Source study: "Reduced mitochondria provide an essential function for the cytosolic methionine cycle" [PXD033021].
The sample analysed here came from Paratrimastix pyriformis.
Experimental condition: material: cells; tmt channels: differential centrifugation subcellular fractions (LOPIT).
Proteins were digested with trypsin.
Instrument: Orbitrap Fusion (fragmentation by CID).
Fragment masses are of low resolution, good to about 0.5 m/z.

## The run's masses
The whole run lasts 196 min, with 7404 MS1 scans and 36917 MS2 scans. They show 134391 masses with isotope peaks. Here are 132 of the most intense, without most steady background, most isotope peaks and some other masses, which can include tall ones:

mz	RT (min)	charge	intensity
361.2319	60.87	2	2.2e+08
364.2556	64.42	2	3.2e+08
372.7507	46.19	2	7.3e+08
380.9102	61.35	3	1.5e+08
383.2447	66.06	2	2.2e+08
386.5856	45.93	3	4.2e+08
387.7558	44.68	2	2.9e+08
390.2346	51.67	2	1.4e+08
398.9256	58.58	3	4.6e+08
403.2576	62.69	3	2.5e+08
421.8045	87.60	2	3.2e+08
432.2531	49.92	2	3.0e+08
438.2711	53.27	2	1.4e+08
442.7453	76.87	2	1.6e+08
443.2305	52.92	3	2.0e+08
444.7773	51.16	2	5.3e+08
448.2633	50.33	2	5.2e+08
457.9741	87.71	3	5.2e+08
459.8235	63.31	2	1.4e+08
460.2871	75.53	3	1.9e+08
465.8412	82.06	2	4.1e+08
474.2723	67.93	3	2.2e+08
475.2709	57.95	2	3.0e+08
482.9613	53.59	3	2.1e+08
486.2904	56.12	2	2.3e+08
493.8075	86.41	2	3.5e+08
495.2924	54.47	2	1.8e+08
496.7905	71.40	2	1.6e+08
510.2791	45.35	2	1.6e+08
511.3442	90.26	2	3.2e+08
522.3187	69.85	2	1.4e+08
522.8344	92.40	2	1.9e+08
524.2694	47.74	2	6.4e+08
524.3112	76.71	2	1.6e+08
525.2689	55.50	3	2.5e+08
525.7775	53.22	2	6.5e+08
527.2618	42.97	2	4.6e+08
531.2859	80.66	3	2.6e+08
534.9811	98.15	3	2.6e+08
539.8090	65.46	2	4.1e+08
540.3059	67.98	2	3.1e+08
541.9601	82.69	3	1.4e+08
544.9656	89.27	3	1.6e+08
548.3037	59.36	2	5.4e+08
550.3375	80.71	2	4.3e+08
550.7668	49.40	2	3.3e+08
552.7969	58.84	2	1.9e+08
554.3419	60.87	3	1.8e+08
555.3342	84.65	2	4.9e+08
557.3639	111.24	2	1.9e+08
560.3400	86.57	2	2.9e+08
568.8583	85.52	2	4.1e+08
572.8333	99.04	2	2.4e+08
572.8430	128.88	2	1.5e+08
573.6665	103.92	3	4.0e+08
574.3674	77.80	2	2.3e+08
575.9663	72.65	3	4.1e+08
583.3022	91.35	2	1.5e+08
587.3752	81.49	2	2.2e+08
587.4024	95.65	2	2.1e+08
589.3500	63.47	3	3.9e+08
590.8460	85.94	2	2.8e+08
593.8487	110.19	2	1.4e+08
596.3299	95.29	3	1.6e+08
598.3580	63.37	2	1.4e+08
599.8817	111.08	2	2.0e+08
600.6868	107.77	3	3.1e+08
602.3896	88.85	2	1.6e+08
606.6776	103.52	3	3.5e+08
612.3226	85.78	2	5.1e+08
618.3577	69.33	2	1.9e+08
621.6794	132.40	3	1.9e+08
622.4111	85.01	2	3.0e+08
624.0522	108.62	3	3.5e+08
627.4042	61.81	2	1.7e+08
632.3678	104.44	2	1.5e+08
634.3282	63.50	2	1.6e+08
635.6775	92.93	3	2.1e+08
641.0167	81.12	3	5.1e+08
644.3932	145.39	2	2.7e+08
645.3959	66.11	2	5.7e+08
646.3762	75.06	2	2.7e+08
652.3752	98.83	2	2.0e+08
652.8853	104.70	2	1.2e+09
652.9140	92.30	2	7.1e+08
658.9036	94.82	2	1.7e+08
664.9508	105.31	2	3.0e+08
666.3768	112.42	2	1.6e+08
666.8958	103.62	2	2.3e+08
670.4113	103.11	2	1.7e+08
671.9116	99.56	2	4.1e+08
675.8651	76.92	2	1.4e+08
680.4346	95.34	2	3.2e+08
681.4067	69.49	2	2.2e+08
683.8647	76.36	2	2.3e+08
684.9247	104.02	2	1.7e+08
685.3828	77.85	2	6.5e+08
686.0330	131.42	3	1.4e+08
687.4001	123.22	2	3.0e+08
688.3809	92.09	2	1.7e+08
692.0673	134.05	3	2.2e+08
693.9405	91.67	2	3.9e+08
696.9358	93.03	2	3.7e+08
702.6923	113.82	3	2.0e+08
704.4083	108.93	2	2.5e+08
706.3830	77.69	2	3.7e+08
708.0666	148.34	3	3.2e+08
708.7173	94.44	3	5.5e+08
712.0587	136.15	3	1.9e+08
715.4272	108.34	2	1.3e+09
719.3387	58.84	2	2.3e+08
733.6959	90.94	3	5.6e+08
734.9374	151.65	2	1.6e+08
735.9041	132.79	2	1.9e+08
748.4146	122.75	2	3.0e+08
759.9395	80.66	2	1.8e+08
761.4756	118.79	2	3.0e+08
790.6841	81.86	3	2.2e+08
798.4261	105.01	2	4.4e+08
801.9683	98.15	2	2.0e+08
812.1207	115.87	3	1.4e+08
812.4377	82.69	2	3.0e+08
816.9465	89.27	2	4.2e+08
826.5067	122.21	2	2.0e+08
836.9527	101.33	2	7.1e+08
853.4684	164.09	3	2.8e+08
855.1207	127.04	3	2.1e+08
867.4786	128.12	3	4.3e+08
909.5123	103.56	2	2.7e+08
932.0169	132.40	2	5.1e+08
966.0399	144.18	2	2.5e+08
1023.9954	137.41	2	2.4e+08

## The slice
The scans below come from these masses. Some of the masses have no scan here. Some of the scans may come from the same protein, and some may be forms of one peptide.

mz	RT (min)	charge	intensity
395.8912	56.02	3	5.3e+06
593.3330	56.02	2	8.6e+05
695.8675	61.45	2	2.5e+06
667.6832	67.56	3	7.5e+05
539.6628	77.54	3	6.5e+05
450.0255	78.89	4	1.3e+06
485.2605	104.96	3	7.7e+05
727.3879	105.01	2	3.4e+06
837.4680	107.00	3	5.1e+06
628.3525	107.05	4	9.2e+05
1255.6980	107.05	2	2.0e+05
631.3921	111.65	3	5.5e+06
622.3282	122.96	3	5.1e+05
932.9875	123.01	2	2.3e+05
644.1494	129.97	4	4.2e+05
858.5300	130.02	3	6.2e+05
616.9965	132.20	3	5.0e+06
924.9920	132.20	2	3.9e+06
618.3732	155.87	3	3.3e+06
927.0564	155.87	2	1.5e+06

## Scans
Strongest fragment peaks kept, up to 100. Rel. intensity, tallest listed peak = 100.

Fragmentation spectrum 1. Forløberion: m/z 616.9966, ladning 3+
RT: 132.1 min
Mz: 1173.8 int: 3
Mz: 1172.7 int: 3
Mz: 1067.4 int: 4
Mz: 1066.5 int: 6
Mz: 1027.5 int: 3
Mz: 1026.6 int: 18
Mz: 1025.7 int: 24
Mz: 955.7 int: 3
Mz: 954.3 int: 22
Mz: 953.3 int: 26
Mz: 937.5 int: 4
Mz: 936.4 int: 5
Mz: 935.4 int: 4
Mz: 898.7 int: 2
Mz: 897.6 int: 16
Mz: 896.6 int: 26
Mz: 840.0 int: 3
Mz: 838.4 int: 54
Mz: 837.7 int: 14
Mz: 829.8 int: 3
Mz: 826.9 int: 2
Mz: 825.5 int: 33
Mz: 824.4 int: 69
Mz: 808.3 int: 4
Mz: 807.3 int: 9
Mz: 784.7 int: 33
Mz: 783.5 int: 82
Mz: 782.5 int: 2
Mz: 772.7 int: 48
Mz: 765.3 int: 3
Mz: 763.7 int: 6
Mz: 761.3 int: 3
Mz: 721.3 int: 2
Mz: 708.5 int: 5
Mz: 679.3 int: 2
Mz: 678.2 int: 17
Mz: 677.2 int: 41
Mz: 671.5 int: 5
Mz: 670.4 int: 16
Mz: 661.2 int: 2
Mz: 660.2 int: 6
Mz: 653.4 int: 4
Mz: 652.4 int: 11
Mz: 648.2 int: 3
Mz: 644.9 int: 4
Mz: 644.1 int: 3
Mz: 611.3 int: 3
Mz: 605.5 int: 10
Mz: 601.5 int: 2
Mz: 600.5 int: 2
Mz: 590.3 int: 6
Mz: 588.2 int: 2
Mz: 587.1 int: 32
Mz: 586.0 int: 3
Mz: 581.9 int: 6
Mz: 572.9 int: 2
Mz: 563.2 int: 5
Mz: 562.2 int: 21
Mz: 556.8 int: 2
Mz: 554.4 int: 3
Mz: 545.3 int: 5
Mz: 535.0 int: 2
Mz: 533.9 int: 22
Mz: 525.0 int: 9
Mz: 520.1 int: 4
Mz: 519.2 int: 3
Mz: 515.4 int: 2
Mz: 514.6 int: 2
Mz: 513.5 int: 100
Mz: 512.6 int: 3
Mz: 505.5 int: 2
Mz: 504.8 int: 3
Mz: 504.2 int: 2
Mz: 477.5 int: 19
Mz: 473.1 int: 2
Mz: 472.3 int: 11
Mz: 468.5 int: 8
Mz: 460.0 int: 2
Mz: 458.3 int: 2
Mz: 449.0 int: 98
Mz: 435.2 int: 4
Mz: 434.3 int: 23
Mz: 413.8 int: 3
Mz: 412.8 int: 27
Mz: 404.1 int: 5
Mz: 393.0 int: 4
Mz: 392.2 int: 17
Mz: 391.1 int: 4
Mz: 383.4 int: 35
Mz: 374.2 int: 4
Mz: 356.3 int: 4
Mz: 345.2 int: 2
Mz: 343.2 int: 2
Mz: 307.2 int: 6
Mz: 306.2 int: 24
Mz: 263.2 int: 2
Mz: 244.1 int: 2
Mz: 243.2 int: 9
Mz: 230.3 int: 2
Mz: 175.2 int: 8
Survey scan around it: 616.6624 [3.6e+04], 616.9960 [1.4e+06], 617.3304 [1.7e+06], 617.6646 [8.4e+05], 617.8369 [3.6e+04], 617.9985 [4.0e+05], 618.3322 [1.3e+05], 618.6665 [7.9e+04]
Labelled peaks: 175.2 y1, 306.2 y2, 343.2 b1, 392.2 b5²⁺, 412.8 y6²⁺, 434.3 y3, 435.2 y3 isotope, 449.0 b6²⁺, 472.3 b2, 473.1 b2 isotope, 477.5 y7²⁺, 513.5 b7²⁺, 525.0 y8-H2O²⁺, 533.9 y8²⁺, 545.3 y4-NH3, 562.2 y4, 563.2 y4 isotope, 587.1 b8²⁺, 590.3 y9²⁺, 652.4 b4-H2O, 653.4 b4-H2O isotope, 670.4 b4, 671.5 b4 isotope, 677.2 y5, 678.2 y5 isotope, 708.5 b10²⁺, 772.7 b11²⁺, 783.5 b5, 784.7 b5 isotope, 824.4 y6, 825.5 y6 isotope, 838.4 b12²⁺, 896.6 b6, 897.6 b6 isotope, 953.3 y7, 1025.7 b7, 1026.6 b7 isotope, 1066.5 y8, 1067.4 y8 isotope, 1172.7 b8
Proposed peptide: [TMT6plex]-IEPTLLEFDQQMR
Posterior probability: 99%
Alternatives: -

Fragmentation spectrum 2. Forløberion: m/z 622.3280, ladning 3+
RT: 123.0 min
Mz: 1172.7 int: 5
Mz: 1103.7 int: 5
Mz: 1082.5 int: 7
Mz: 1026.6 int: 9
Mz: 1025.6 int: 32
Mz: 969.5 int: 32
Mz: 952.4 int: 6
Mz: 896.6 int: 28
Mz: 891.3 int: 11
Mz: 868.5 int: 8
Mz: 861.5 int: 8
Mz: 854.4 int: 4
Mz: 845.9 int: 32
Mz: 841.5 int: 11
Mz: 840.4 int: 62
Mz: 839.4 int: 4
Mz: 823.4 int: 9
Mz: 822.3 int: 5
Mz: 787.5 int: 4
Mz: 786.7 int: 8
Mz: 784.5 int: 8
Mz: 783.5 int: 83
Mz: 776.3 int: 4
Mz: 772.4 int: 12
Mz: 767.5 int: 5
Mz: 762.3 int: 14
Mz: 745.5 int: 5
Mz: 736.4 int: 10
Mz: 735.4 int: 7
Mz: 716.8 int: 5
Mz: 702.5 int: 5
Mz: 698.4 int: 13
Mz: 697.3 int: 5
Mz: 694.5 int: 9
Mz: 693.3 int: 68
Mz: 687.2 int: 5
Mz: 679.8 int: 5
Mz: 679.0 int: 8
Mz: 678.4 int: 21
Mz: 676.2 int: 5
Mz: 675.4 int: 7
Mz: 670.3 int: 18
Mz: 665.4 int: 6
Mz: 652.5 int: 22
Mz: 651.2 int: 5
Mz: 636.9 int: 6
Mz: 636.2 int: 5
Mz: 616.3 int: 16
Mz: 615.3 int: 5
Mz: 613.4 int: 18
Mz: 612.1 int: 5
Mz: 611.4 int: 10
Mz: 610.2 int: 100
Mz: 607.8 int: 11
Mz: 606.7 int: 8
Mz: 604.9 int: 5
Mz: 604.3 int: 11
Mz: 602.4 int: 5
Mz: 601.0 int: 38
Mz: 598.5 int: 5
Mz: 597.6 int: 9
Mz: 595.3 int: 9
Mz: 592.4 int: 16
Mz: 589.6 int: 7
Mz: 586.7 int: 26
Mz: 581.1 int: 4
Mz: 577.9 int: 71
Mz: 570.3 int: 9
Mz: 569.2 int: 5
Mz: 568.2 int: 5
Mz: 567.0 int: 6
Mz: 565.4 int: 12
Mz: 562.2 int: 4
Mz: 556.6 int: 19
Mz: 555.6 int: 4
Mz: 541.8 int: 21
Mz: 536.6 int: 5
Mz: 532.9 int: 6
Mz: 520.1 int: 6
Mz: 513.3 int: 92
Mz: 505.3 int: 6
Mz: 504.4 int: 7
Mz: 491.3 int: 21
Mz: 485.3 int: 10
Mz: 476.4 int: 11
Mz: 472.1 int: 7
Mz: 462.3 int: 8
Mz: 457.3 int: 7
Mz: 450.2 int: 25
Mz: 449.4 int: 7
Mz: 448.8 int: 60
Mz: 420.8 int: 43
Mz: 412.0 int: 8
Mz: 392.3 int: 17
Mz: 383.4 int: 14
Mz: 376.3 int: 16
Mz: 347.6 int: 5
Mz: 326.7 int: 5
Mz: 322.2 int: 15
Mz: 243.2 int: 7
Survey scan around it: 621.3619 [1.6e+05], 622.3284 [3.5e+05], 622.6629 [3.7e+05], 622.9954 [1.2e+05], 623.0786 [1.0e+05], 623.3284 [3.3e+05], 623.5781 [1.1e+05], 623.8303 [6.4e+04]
Against scan 1, this peptide measures about 15.99 Da heavier. The peaks in common include scan 1's b5, b6, b6²⁺, b7, b7²⁺, b8, b8²⁺ and b11²⁺. Shifted by that mass, divided by the ion's charge: scan 1's b12²⁺ to 845.9, y2 to 322.2, y3 to 450.2, y5 to 693.3, y6 to 840.4.
Labelled peaks: 322.2 y2, 420.8 y6²⁺, 448.8 b6²⁺, 450.2 y3, 485.3 y7²⁺, 513.3 b7²⁺, 541.8 y8²⁺, 577.9 b8-H2O²⁺, 586.7 b8²⁺, 616.3 parent-H2O³⁺, 670.3 b4, 693.3 y5, 694.5 y5 isotope, 697.3 y11²⁺, 762.3 y12²⁺, 772.4 b11²⁺, 783.5 b5, 784.5 b5 isotope, 822.3 y6-H2O, 823.4 y6-NH3, 840.4 y6, 841.5 y6 isotope, 845.9 b12²⁺, 896.6 b6, 969.5 y7, 1025.6 b7, 1026.6 b7 isotope, 1082.5 y8, 1172.7 b8
Proposed peptide: [TMT6plex]-IEPTLLEFDQQM[Oxidation]R
Posterior probability: 99%
Alternatives: -

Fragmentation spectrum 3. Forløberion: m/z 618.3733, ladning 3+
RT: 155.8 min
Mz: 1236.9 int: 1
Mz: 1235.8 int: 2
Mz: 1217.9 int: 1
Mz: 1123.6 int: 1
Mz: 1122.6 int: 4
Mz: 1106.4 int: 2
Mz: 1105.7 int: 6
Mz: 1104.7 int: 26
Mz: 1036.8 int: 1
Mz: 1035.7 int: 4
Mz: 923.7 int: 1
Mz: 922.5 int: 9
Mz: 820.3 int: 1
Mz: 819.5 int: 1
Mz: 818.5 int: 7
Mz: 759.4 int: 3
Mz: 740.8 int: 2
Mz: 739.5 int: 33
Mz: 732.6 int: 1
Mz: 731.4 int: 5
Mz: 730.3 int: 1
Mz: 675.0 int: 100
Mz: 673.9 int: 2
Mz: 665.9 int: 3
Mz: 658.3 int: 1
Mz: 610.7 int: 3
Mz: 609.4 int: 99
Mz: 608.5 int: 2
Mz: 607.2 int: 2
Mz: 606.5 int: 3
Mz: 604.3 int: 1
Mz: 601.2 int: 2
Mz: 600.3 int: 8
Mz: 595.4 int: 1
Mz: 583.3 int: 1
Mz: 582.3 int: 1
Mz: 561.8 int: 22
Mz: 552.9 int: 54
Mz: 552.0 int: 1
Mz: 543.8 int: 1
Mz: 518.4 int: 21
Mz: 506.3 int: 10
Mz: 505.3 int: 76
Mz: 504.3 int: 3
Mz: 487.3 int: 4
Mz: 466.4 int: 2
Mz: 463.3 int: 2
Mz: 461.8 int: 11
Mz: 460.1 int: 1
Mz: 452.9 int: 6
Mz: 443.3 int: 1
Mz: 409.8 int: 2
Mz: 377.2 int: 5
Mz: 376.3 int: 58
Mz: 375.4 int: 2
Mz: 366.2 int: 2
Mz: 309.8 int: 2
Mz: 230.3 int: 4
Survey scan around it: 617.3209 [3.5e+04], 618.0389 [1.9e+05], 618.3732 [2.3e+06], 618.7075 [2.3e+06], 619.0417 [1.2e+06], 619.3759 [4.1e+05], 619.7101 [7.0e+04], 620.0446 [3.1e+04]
Labelled peaks: 376.3 y1, 377.2 y1 isotope, 452.9 b6-H2O²⁺, 461.8 b6²⁺, 487.3 y2-H2O, 505.3 y2, 506.3 y2 isotope, 518.4 b7²⁺, 552.9 b8-H2O²⁺, 561.8 b8²⁺, 600.3 y3-H2O, 601.2 y3-H2O isotope, 609.4 b9-H2O²⁺, 665.9 b10-H2O²⁺, 675.0 b10²⁺, 739.5 b11²⁺, 759.4 b5, 818.5 y5, 819.5 y5 isotope, 922.5 b6, 1035.7 b7, 1036.8 b7 isotope, 1104.7 b8-H2O, 1105.7 b8-H2O isotope, 1122.6 b8, 1123.6 b8 isotope, 1235.8 b9, 1236.9 b9 isotope
Proposed peptide: [TMT6plex]-TIVDTYLSIIEK[TMT6plex]
Posterior probability: 99%
Alternatives: -

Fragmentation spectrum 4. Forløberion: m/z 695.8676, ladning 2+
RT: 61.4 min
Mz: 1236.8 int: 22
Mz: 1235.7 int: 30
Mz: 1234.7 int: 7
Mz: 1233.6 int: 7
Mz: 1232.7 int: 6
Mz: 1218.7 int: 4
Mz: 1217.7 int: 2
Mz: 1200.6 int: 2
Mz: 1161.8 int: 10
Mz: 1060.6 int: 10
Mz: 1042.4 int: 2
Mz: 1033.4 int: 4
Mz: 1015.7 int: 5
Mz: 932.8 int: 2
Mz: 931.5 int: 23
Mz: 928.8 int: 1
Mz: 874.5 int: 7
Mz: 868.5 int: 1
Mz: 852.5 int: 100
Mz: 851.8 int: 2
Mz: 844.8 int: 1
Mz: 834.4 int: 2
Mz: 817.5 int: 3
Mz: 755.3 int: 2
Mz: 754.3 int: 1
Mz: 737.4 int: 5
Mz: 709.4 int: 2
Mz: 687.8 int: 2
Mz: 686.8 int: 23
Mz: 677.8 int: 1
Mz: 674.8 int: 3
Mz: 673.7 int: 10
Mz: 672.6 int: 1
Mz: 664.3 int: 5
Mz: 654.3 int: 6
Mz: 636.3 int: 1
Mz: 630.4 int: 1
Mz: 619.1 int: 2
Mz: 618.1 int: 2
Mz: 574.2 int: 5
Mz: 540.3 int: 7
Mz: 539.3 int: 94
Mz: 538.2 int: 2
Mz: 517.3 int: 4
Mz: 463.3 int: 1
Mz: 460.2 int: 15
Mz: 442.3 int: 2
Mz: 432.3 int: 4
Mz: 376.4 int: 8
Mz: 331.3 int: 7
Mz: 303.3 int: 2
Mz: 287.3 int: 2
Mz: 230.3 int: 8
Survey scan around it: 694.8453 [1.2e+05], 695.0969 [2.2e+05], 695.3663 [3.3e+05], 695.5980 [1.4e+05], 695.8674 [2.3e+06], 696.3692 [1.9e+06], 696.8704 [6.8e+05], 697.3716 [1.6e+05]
Labelled peaks: 303.3 a1, 331.3 b1, 376.4 y1, 432.3 a2, 460.2 b2, 517.3 b3, 539.3 y2, 540.3 y2 isotope, 574.2 b4, 654.3 y3, 686.8 parent-H2O²⁺, 709.4 a5, 737.4 b5, 817.5 y4, 852.5 b6, 874.5 y5, 931.5 y6, 1015.7 b7, 1042.4 y7-H2O, 1060.6 y7
Proposed peptide: [TMT6plex]-TEGGYDYK[TMT6plex]
Posterior probability: 99%
Alternatives: -

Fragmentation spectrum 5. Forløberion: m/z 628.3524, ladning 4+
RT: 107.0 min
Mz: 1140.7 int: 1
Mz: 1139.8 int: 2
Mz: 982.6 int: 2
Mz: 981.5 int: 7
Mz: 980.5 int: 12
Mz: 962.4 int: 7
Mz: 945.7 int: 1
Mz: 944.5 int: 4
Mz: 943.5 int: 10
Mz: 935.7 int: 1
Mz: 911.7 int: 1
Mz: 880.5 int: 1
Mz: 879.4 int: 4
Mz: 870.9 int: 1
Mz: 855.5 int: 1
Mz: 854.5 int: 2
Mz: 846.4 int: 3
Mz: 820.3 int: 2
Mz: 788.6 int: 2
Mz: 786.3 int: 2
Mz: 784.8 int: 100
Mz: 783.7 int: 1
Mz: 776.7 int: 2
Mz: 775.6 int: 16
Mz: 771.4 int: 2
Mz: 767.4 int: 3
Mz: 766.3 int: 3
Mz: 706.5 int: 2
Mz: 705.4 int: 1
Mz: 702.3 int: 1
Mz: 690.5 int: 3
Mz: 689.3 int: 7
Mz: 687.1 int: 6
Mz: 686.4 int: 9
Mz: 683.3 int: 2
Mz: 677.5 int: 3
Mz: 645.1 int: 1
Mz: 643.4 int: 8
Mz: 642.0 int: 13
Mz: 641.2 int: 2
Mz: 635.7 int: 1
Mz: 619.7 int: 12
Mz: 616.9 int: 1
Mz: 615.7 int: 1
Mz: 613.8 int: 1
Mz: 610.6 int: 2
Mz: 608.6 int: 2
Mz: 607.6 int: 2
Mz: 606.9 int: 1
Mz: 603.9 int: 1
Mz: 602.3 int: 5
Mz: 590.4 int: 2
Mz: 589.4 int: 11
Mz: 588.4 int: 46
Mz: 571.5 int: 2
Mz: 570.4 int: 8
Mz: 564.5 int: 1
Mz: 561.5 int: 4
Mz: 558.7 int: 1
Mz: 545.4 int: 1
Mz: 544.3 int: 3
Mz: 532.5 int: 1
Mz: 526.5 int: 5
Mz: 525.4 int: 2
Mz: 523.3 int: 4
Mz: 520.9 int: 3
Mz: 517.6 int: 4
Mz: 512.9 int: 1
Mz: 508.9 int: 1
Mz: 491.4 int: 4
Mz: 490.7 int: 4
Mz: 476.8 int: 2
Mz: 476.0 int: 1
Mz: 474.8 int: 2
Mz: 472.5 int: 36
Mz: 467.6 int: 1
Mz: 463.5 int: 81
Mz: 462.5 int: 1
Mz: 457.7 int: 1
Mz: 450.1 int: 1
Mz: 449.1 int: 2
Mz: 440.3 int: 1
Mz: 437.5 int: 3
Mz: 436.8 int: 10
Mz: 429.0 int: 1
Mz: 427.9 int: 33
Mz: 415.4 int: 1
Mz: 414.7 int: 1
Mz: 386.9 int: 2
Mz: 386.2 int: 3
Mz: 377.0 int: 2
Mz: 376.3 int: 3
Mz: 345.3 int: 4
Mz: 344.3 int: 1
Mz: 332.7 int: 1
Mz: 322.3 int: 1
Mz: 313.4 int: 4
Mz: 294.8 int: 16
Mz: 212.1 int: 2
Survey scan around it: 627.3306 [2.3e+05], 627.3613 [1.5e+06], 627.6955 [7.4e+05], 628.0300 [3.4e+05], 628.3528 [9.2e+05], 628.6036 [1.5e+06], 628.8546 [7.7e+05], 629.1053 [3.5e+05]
Labelled peaks: 294.8 y3²⁺, 345.3 y4²⁺, 376.3 y1, 436.8 b6²⁺, 472.5 b7²⁺, 491.4 y2, 544.3 b3, 545.4 b3 isotope, 570.4 y3-H2O or b9²⁺, 588.4 y3, 589.4 y3 isotope, 643.4 b4, 686.4 y12²⁺, 689.3 y4, 690.5 y4 isotope, 775.6 y14-H2O²⁺, 784.8 y14²⁺, 854.5 b6-H2O, 855.5 b6-H2O isotope, 943.5 b7, 944.5 b7 isotope, 1139.8 b9, 1140.7 b9 isotope
Proposed peptide: [TMT6plex]-NVTVQTAPVPGSAAADLTPDK[TMT6plex]
Posterior probability: 99%
Alternatives: -

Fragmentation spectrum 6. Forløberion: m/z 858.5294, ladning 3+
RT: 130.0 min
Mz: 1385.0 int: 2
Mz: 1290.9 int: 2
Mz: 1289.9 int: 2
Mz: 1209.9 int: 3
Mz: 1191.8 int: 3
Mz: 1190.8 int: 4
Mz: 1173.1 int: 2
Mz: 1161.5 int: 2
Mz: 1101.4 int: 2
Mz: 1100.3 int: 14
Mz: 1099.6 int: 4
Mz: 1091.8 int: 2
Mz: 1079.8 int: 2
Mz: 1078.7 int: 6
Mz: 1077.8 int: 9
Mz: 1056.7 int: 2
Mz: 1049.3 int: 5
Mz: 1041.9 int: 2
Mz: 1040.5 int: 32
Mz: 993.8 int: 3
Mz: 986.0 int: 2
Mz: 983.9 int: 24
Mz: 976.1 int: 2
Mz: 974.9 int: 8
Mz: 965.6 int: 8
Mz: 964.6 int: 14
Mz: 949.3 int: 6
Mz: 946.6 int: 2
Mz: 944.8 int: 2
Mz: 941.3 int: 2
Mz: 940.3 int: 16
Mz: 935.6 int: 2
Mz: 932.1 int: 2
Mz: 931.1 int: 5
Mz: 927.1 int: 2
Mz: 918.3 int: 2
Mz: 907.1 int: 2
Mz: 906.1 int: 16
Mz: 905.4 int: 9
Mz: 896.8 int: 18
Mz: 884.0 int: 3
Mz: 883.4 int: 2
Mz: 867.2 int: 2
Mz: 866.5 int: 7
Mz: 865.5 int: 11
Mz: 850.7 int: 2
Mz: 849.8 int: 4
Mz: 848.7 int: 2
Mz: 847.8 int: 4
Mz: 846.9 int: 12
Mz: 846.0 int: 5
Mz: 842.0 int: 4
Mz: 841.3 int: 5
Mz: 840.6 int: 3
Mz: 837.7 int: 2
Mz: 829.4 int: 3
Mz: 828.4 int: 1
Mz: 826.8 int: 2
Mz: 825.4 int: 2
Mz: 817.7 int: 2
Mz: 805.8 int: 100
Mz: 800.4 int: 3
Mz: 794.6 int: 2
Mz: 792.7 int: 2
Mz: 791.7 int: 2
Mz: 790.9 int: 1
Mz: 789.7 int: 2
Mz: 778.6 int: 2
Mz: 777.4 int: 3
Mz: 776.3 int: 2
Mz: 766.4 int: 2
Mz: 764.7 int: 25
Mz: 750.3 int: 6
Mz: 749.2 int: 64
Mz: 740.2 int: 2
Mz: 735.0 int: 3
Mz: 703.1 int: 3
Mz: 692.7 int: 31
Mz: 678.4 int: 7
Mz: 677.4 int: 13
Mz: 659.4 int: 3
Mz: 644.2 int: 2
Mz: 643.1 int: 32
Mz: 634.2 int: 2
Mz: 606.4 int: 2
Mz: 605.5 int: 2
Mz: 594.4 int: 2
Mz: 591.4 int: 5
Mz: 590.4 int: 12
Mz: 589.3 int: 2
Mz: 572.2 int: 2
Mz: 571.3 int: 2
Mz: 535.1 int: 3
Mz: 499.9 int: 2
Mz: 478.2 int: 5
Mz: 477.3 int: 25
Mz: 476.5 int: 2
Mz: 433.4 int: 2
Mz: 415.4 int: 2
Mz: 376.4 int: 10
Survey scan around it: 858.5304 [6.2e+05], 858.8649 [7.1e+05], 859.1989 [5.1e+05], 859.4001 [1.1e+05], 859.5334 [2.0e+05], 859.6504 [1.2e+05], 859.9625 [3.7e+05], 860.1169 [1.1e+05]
Labelled peaks: 376.4 y1, 477.3 y2, 478.2 y2 isotope, 590.4 y3, 591.4 y3 isotope, 643.1 b8²⁺, 677.4 y4, 678.4 y4 isotope, 692.7 b9²⁺, 703.1 y11²⁺, 749.2 b10²⁺, 764.7 y5, 805.8 b11²⁺, 829.4 b3, 865.5 y6, 866.5 y6 isotope, 896.8 b13-H2O²⁺, 905.4 b13²⁺, 940.3 b14-H2O²⁺, 946.6 y7-H2O, 949.3 b14²⁺, 964.6 y7, 965.6 y7 isotope, 983.9 b15-H2O²⁺ or b15-NH3²⁺, 1049.3 b16²⁺, 1077.8 y8, 1078.7 y8 isotope, 1190.8 y9, 1191.8 y9 isotope, 1289.9 y10, 1290.9 y10 isotope
Proposed peptide: [TMT6plex]-ELK[TMT6plex]PAATDVIIVTSSLTK[TMT6plex]
Posterior probability: 99%
Alternatives: -

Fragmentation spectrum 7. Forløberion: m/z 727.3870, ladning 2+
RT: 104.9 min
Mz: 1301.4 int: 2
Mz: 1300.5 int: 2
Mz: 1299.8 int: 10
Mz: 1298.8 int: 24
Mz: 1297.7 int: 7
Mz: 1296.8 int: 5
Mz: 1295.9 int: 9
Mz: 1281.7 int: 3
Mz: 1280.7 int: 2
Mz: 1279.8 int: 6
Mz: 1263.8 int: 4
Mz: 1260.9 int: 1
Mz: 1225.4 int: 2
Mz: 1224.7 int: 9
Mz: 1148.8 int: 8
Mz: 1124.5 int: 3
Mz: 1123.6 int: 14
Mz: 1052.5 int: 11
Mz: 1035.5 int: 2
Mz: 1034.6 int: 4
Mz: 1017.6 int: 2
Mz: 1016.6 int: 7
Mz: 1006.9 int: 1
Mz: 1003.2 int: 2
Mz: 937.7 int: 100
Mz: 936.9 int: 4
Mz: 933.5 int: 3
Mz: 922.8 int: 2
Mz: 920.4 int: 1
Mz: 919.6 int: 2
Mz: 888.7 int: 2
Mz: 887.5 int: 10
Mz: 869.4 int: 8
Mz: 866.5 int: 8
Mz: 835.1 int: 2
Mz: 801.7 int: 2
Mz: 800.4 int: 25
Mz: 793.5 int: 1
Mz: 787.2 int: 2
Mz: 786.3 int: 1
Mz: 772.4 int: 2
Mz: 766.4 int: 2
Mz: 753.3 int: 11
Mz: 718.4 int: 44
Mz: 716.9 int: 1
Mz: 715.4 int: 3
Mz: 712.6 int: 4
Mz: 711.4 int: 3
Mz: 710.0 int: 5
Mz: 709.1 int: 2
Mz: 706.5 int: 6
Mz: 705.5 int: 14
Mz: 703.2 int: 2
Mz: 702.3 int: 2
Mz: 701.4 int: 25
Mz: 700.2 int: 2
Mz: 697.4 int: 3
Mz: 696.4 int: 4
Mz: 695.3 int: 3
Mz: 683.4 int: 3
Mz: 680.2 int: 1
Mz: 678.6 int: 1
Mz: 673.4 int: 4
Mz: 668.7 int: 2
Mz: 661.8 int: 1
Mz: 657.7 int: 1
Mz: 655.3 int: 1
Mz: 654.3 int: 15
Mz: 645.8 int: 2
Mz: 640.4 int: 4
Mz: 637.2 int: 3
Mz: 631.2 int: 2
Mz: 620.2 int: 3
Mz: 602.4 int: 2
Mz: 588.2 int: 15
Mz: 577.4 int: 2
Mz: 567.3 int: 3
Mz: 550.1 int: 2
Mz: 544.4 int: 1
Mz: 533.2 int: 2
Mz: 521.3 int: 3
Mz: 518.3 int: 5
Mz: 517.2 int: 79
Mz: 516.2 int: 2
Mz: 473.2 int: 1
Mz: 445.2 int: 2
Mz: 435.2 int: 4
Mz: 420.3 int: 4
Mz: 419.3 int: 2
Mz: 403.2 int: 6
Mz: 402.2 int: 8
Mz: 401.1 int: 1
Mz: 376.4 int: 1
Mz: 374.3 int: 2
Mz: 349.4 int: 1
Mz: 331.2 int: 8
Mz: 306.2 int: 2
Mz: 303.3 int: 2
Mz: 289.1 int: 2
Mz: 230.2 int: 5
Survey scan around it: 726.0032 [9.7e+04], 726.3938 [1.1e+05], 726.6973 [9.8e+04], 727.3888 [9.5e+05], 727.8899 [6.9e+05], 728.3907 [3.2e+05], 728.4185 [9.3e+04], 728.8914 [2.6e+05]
Labelled peaks: 331.2 b1, 402.2 b2, 420.3 y3, 517.2 b3, 518.3 b3 isotope, 567.3 y4, 588.2 b4, 637.2 y5-NH3, 654.3 y5, 655.3 y5 isotope, 673.4 a5, 683.4 b5-H2O, 701.4 b5, 702.3 b5 isotope, 718.4 parent-H2O²⁺, 753.3 y6, 772.4 a6, 800.4 b6, 866.5 y7, 869.4 b7-H2O, 887.5 b7, 937.7 y8, 1016.6 b8-H2O, 1017.6 b8-H2O isotope, 1034.6 b8, 1052.5 y9, 1123.6 y10, 1124.5 y10 isotope
Proposed peptide: [TMT6plex]-TADALVSFNMR
Posterior probability: 99%
Alternatives: -

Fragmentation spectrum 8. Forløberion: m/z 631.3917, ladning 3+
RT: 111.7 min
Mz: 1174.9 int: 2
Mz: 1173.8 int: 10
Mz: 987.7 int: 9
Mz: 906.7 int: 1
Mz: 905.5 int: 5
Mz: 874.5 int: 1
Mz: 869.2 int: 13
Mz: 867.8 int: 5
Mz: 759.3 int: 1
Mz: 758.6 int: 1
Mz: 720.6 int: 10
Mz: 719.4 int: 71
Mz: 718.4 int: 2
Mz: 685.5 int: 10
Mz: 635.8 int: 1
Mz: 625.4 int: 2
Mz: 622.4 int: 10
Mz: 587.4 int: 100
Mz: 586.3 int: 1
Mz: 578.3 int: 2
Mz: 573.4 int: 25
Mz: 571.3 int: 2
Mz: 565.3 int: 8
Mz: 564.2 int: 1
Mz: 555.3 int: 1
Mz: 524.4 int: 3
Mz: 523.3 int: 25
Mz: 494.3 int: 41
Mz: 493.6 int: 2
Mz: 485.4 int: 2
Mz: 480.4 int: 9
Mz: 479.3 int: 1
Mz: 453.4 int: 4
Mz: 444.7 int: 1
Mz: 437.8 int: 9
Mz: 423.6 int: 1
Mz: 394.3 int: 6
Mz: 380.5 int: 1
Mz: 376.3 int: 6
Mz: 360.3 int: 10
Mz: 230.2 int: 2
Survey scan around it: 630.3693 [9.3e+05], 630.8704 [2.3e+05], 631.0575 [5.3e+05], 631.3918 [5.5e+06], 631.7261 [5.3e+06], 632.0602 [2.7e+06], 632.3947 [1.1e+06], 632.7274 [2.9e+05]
Labelled peaks: 360.3 y4²⁺, 376.3 y1, 394.3 b3²⁺, 437.8 b4²⁺, 453.4 y5²⁺, 485.4 b5-H2O²⁺, 494.3 b5²⁺, 523.3 y2, 524.4 y2 isotope, 587.4 b1 or b6²⁺, 622.4 y3, 685.5 b8²⁺, 719.4 y4, 720.6 y4 isotope, 874.5 b4, 905.5 y5, 906.7 y5 isotope, 987.7 b5, 1173.8 b6, 1174.9 b6 isotope
Proposed peptide: [TMT6plex]-K[TMT6plex]AESLWPVFK[TMT6plex]
Posterior probability: 99%
Alternatives: -

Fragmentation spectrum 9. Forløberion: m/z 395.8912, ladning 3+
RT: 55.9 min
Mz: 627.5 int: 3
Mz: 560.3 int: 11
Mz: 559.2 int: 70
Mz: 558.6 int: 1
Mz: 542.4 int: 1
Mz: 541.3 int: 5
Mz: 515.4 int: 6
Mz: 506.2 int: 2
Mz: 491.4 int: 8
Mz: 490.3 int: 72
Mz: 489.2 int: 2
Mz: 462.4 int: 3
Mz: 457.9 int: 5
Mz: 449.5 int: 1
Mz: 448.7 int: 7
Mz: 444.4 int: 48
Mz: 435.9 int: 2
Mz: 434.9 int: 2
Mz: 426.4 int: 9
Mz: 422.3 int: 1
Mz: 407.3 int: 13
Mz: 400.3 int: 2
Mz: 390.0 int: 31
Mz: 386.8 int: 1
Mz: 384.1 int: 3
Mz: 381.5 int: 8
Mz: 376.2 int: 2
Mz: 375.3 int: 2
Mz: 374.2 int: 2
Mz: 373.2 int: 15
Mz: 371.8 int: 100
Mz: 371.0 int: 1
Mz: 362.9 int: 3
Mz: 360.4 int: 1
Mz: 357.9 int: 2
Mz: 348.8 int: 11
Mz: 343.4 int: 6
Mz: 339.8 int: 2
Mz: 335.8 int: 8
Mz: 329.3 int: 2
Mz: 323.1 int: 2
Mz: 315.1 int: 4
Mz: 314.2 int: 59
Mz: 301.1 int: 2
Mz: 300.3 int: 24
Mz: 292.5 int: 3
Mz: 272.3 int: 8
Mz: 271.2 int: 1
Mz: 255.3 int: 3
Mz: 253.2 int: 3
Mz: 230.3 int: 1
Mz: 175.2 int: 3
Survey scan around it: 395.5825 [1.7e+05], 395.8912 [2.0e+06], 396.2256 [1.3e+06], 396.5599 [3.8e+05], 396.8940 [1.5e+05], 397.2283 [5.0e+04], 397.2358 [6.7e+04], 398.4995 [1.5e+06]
Labelled peaks: 175.2 y1, 272.3 y2, 314.2 b3²⁺, 343.4 b1, 348.8 y6²⁺, 371.8 b4²⁺, 373.2 y3, 374.2 y3 isotope, 390.0 parent-H2O³⁺, 407.3 b5²⁺, 426.4 y4-H2O, 444.4 y4, 457.9 b6²⁺, 462.4 a2, 490.3 b2, 491.4 b2 isotope, 559.2 y5, 560.3 y5 isotope, 627.5 b3
Proposed peptide: [TMT6plex]-LFHDATPR
Posterior probability: 99%
Alternatives: -

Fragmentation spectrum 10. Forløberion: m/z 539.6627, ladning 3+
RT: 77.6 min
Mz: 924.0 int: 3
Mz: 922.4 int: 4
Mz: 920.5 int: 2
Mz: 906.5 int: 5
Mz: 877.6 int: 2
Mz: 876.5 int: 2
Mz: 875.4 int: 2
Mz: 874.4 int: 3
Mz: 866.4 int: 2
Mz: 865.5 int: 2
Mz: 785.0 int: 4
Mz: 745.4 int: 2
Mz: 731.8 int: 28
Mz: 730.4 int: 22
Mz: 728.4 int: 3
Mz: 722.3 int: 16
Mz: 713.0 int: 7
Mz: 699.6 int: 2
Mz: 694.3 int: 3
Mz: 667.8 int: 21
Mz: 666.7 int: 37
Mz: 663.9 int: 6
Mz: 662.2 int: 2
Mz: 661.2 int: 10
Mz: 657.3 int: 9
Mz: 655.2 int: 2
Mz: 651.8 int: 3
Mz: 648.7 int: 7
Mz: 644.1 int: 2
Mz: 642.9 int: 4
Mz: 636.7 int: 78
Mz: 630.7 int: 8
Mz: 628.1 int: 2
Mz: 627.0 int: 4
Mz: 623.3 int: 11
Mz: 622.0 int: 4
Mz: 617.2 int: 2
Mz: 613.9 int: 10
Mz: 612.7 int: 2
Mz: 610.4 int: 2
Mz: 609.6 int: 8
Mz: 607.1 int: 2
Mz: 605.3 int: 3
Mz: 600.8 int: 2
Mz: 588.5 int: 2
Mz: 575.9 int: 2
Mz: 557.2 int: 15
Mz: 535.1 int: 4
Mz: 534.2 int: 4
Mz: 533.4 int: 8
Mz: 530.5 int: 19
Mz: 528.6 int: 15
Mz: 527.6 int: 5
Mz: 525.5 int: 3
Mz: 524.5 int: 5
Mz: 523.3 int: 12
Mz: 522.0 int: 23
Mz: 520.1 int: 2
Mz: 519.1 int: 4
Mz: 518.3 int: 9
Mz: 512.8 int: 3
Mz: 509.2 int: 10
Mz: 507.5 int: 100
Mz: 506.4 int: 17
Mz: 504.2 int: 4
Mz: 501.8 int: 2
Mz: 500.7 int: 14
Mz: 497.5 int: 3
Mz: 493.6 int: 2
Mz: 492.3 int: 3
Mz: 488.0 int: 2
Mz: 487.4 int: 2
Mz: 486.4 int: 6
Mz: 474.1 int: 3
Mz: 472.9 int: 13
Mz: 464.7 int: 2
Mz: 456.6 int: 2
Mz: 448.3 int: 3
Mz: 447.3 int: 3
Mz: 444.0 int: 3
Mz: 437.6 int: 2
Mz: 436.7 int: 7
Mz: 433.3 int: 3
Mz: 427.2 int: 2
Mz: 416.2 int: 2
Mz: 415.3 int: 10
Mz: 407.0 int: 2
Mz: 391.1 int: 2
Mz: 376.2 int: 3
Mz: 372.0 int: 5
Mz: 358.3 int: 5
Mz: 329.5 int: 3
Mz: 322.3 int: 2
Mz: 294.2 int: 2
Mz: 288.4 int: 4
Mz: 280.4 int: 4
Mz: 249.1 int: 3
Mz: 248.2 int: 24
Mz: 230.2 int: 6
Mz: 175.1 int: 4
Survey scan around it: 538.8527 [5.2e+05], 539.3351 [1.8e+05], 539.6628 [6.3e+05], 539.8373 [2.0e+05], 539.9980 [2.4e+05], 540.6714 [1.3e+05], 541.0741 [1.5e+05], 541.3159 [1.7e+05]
Labelled peaks: 175.1 y1, 391.1 y3, 500.7 b5²⁺, 504.2 y4, 557.2 b6²⁺, 613.9 b7²⁺, 657.3 b8²⁺, 722.3 b9²⁺, 745.4 y6, 874.4 y7, 875.4 y7 isotope
Proposed peptide: [TMT6plex]-K[TMT6plex]GVEQILSER
Posterior probability: 95%
Alternatives: -

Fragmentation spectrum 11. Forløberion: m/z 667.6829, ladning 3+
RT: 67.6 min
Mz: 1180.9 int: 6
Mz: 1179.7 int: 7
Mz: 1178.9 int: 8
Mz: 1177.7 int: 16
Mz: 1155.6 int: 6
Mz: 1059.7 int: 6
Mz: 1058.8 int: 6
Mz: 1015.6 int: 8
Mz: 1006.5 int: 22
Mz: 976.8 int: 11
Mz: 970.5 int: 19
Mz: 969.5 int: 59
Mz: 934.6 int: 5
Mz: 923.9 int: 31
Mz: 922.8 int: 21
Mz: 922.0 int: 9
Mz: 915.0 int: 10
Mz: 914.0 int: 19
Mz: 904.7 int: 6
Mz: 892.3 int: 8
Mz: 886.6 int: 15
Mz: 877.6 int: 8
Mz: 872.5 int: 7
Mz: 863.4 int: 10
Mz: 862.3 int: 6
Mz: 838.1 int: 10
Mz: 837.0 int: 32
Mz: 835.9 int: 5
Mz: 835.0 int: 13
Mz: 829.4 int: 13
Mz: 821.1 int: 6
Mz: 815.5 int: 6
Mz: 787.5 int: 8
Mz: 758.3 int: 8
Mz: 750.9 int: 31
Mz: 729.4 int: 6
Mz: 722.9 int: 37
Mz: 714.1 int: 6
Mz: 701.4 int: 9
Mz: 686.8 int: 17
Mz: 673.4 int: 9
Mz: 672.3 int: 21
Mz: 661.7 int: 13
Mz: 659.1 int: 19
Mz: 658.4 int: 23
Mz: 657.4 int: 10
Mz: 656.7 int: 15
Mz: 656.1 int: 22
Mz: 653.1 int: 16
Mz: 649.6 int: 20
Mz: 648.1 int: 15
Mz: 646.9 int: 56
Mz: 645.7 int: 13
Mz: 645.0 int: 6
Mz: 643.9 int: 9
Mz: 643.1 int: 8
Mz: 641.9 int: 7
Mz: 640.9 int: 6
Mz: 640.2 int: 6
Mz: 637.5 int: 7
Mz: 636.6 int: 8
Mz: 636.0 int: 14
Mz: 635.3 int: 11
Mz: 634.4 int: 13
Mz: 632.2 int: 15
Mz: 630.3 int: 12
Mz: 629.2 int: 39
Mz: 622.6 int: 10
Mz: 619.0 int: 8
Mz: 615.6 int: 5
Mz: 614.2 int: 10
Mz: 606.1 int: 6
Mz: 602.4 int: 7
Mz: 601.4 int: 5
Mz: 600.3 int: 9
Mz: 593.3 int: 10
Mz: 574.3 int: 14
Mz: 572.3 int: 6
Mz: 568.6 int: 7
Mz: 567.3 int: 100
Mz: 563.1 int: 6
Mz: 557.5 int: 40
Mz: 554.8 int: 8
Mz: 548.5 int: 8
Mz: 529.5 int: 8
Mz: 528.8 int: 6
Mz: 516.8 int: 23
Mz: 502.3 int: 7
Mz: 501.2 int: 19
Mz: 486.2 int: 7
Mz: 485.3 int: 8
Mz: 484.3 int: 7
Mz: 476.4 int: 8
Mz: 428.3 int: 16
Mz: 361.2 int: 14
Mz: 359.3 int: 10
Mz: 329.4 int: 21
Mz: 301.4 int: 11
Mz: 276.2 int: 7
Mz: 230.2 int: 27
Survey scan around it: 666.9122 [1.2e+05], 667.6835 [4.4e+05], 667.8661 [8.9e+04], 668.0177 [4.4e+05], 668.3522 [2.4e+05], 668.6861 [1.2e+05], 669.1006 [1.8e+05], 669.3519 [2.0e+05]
Labelled peaks: 276.2 y2, 329.4 b1, 428.3 b2, 485.3 y10²⁺, 501.2 y5, 502.3 y5 isotope, 516.8 b7²⁺, 557.5 b3, 572.3 y6, 622.6 b9²⁺, 629.2 y7, 630.3 y7 isotope, 661.7 parent-H2O³⁺, 672.3 b4, 673.4 b4 isotope, 686.8 b10²⁺, 722.9 y14²⁺, 729.4 b5, 750.9 b12²⁺, 758.3 y8, 787.5 y15²⁺, 835.0 b14²⁺, 837.0 y16²⁺, 863.4 b15²⁺, 872.5 y9, 914.0 b16²⁺, 969.5 y10, 970.5 y10 isotope, 1015.6 b7-NH3
Proposed peptide: [TMT6plex]-VVEDGFRPNEGAPAGTR
Posterior probability: 99%
Alternatives: -

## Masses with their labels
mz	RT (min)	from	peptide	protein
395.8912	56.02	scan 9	[TMT6plex]-LFHDATPR	Coatomer subunit gamma (A0ABQ8UPY7)
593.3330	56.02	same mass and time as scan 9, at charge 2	[TMT6plex]-LFHDATPR	Coatomer subunit gamma (A0ABQ8UPY7)
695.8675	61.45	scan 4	[TMT6plex]-TEGGYDYK[TMT6plex]	Coatomer subunit gamma (A0ABQ8UPY7)
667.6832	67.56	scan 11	[TMT6plex]-VVEDGFRPNEGAPAGTR	Rab-GAP TBC domain-containing protein (A0ABQ8UHL5)
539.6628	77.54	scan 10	[TMT6plex]-K[TMT6plex]GVEQILSER	Rab-GAP TBC domain-containing protein (A0ABQ8UHL5)
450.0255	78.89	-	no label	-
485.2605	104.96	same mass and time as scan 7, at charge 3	[TMT6plex]-TADALVSFNMR	Coatomer subunit gamma (A0ABQ8UPY7)
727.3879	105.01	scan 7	[TMT6plex]-TADALVSFNMR	Coatomer subunit gamma (A0ABQ8UPY7)
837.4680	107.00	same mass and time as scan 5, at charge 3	[TMT6plex]-NVTVQTAPVPGSAAADLTPDK[TMT6plex]	Coatomer subunit gamma (A0ABQ8UPY7)
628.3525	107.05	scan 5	[TMT6plex]-NVTVQTAPVPGSAAADLTPDK[TMT6plex]	Coatomer subunit gamma (A0ABQ8UPY7)
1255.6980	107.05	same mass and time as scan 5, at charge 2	[TMT6plex]-NVTVQTAPVPGSAAADLTPDK[TMT6plex]	Coatomer subunit gamma (A0ABQ8UPY7)
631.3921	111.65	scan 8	[TMT6plex]-K[TMT6plex]AESLWPVFK[TMT6plex]	G10 protein (A0ABQ8UCG4)
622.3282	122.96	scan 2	[TMT6plex]-IEPTLLEFDQQM[Oxidation]R	G10 protein (A0ABQ8UCG4)
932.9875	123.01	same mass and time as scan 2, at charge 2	[TMT6plex]-IEPTLLEFDQQM[Oxidation]R	G10 protein (A0ABQ8UCG4)
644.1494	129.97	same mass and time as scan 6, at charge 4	[TMT6plex]-ELK[TMT6plex]PAATDVIIVTSSLTK[TMT6plex]	Coatomer subunit gamma (A0ABQ8UPY7)
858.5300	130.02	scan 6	[TMT6plex]-ELK[TMT6plex]PAATDVIIVTSSLTK[TMT6plex]	Coatomer subunit gamma (A0ABQ8UPY7)
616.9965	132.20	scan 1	[TMT6plex]-IEPTLLEFDQQMR	G10 protein (A0ABQ8UCG4)
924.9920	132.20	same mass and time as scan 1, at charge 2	[TMT6plex]-IEPTLLEFDQQMR	G10 protein (A0ABQ8UCG4)
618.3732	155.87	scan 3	[TMT6plex]-TIVDTYLSIIEK[TMT6plex]	Coatomer subunit gamma (A0ABQ8UPY7)
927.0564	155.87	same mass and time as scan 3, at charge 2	[TMT6plex]-TIVDTYLSIIEK[TMT6plex]	Coatomer subunit gamma (A0ABQ8UPY7)

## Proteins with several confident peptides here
- Scans 1, 2 and 8: 2 peptides of G10 protein (PAPYR_7700, A0ABQ8UCG4). These scans cover residues 18-30 and 42-51 of its 147 residues.
- Scans 3, 4, 5, 6, 7 and 9: 6 peptides of Coatomer subunit gamma (PAPYR_2264, A0ABQ8UPY7). These scans cover residues 109-116, 170-187, 485-492, 494-505, 821-841 and 853-863 of its 1022 residues.
- Scans 10 and 11: 2 peptides of Rab-GAP TBC domain-containing protein (PAPYR_7853, A0ABQ8UHL5). These scans cover residues 339-348 and 511-527 of its 4753 residues.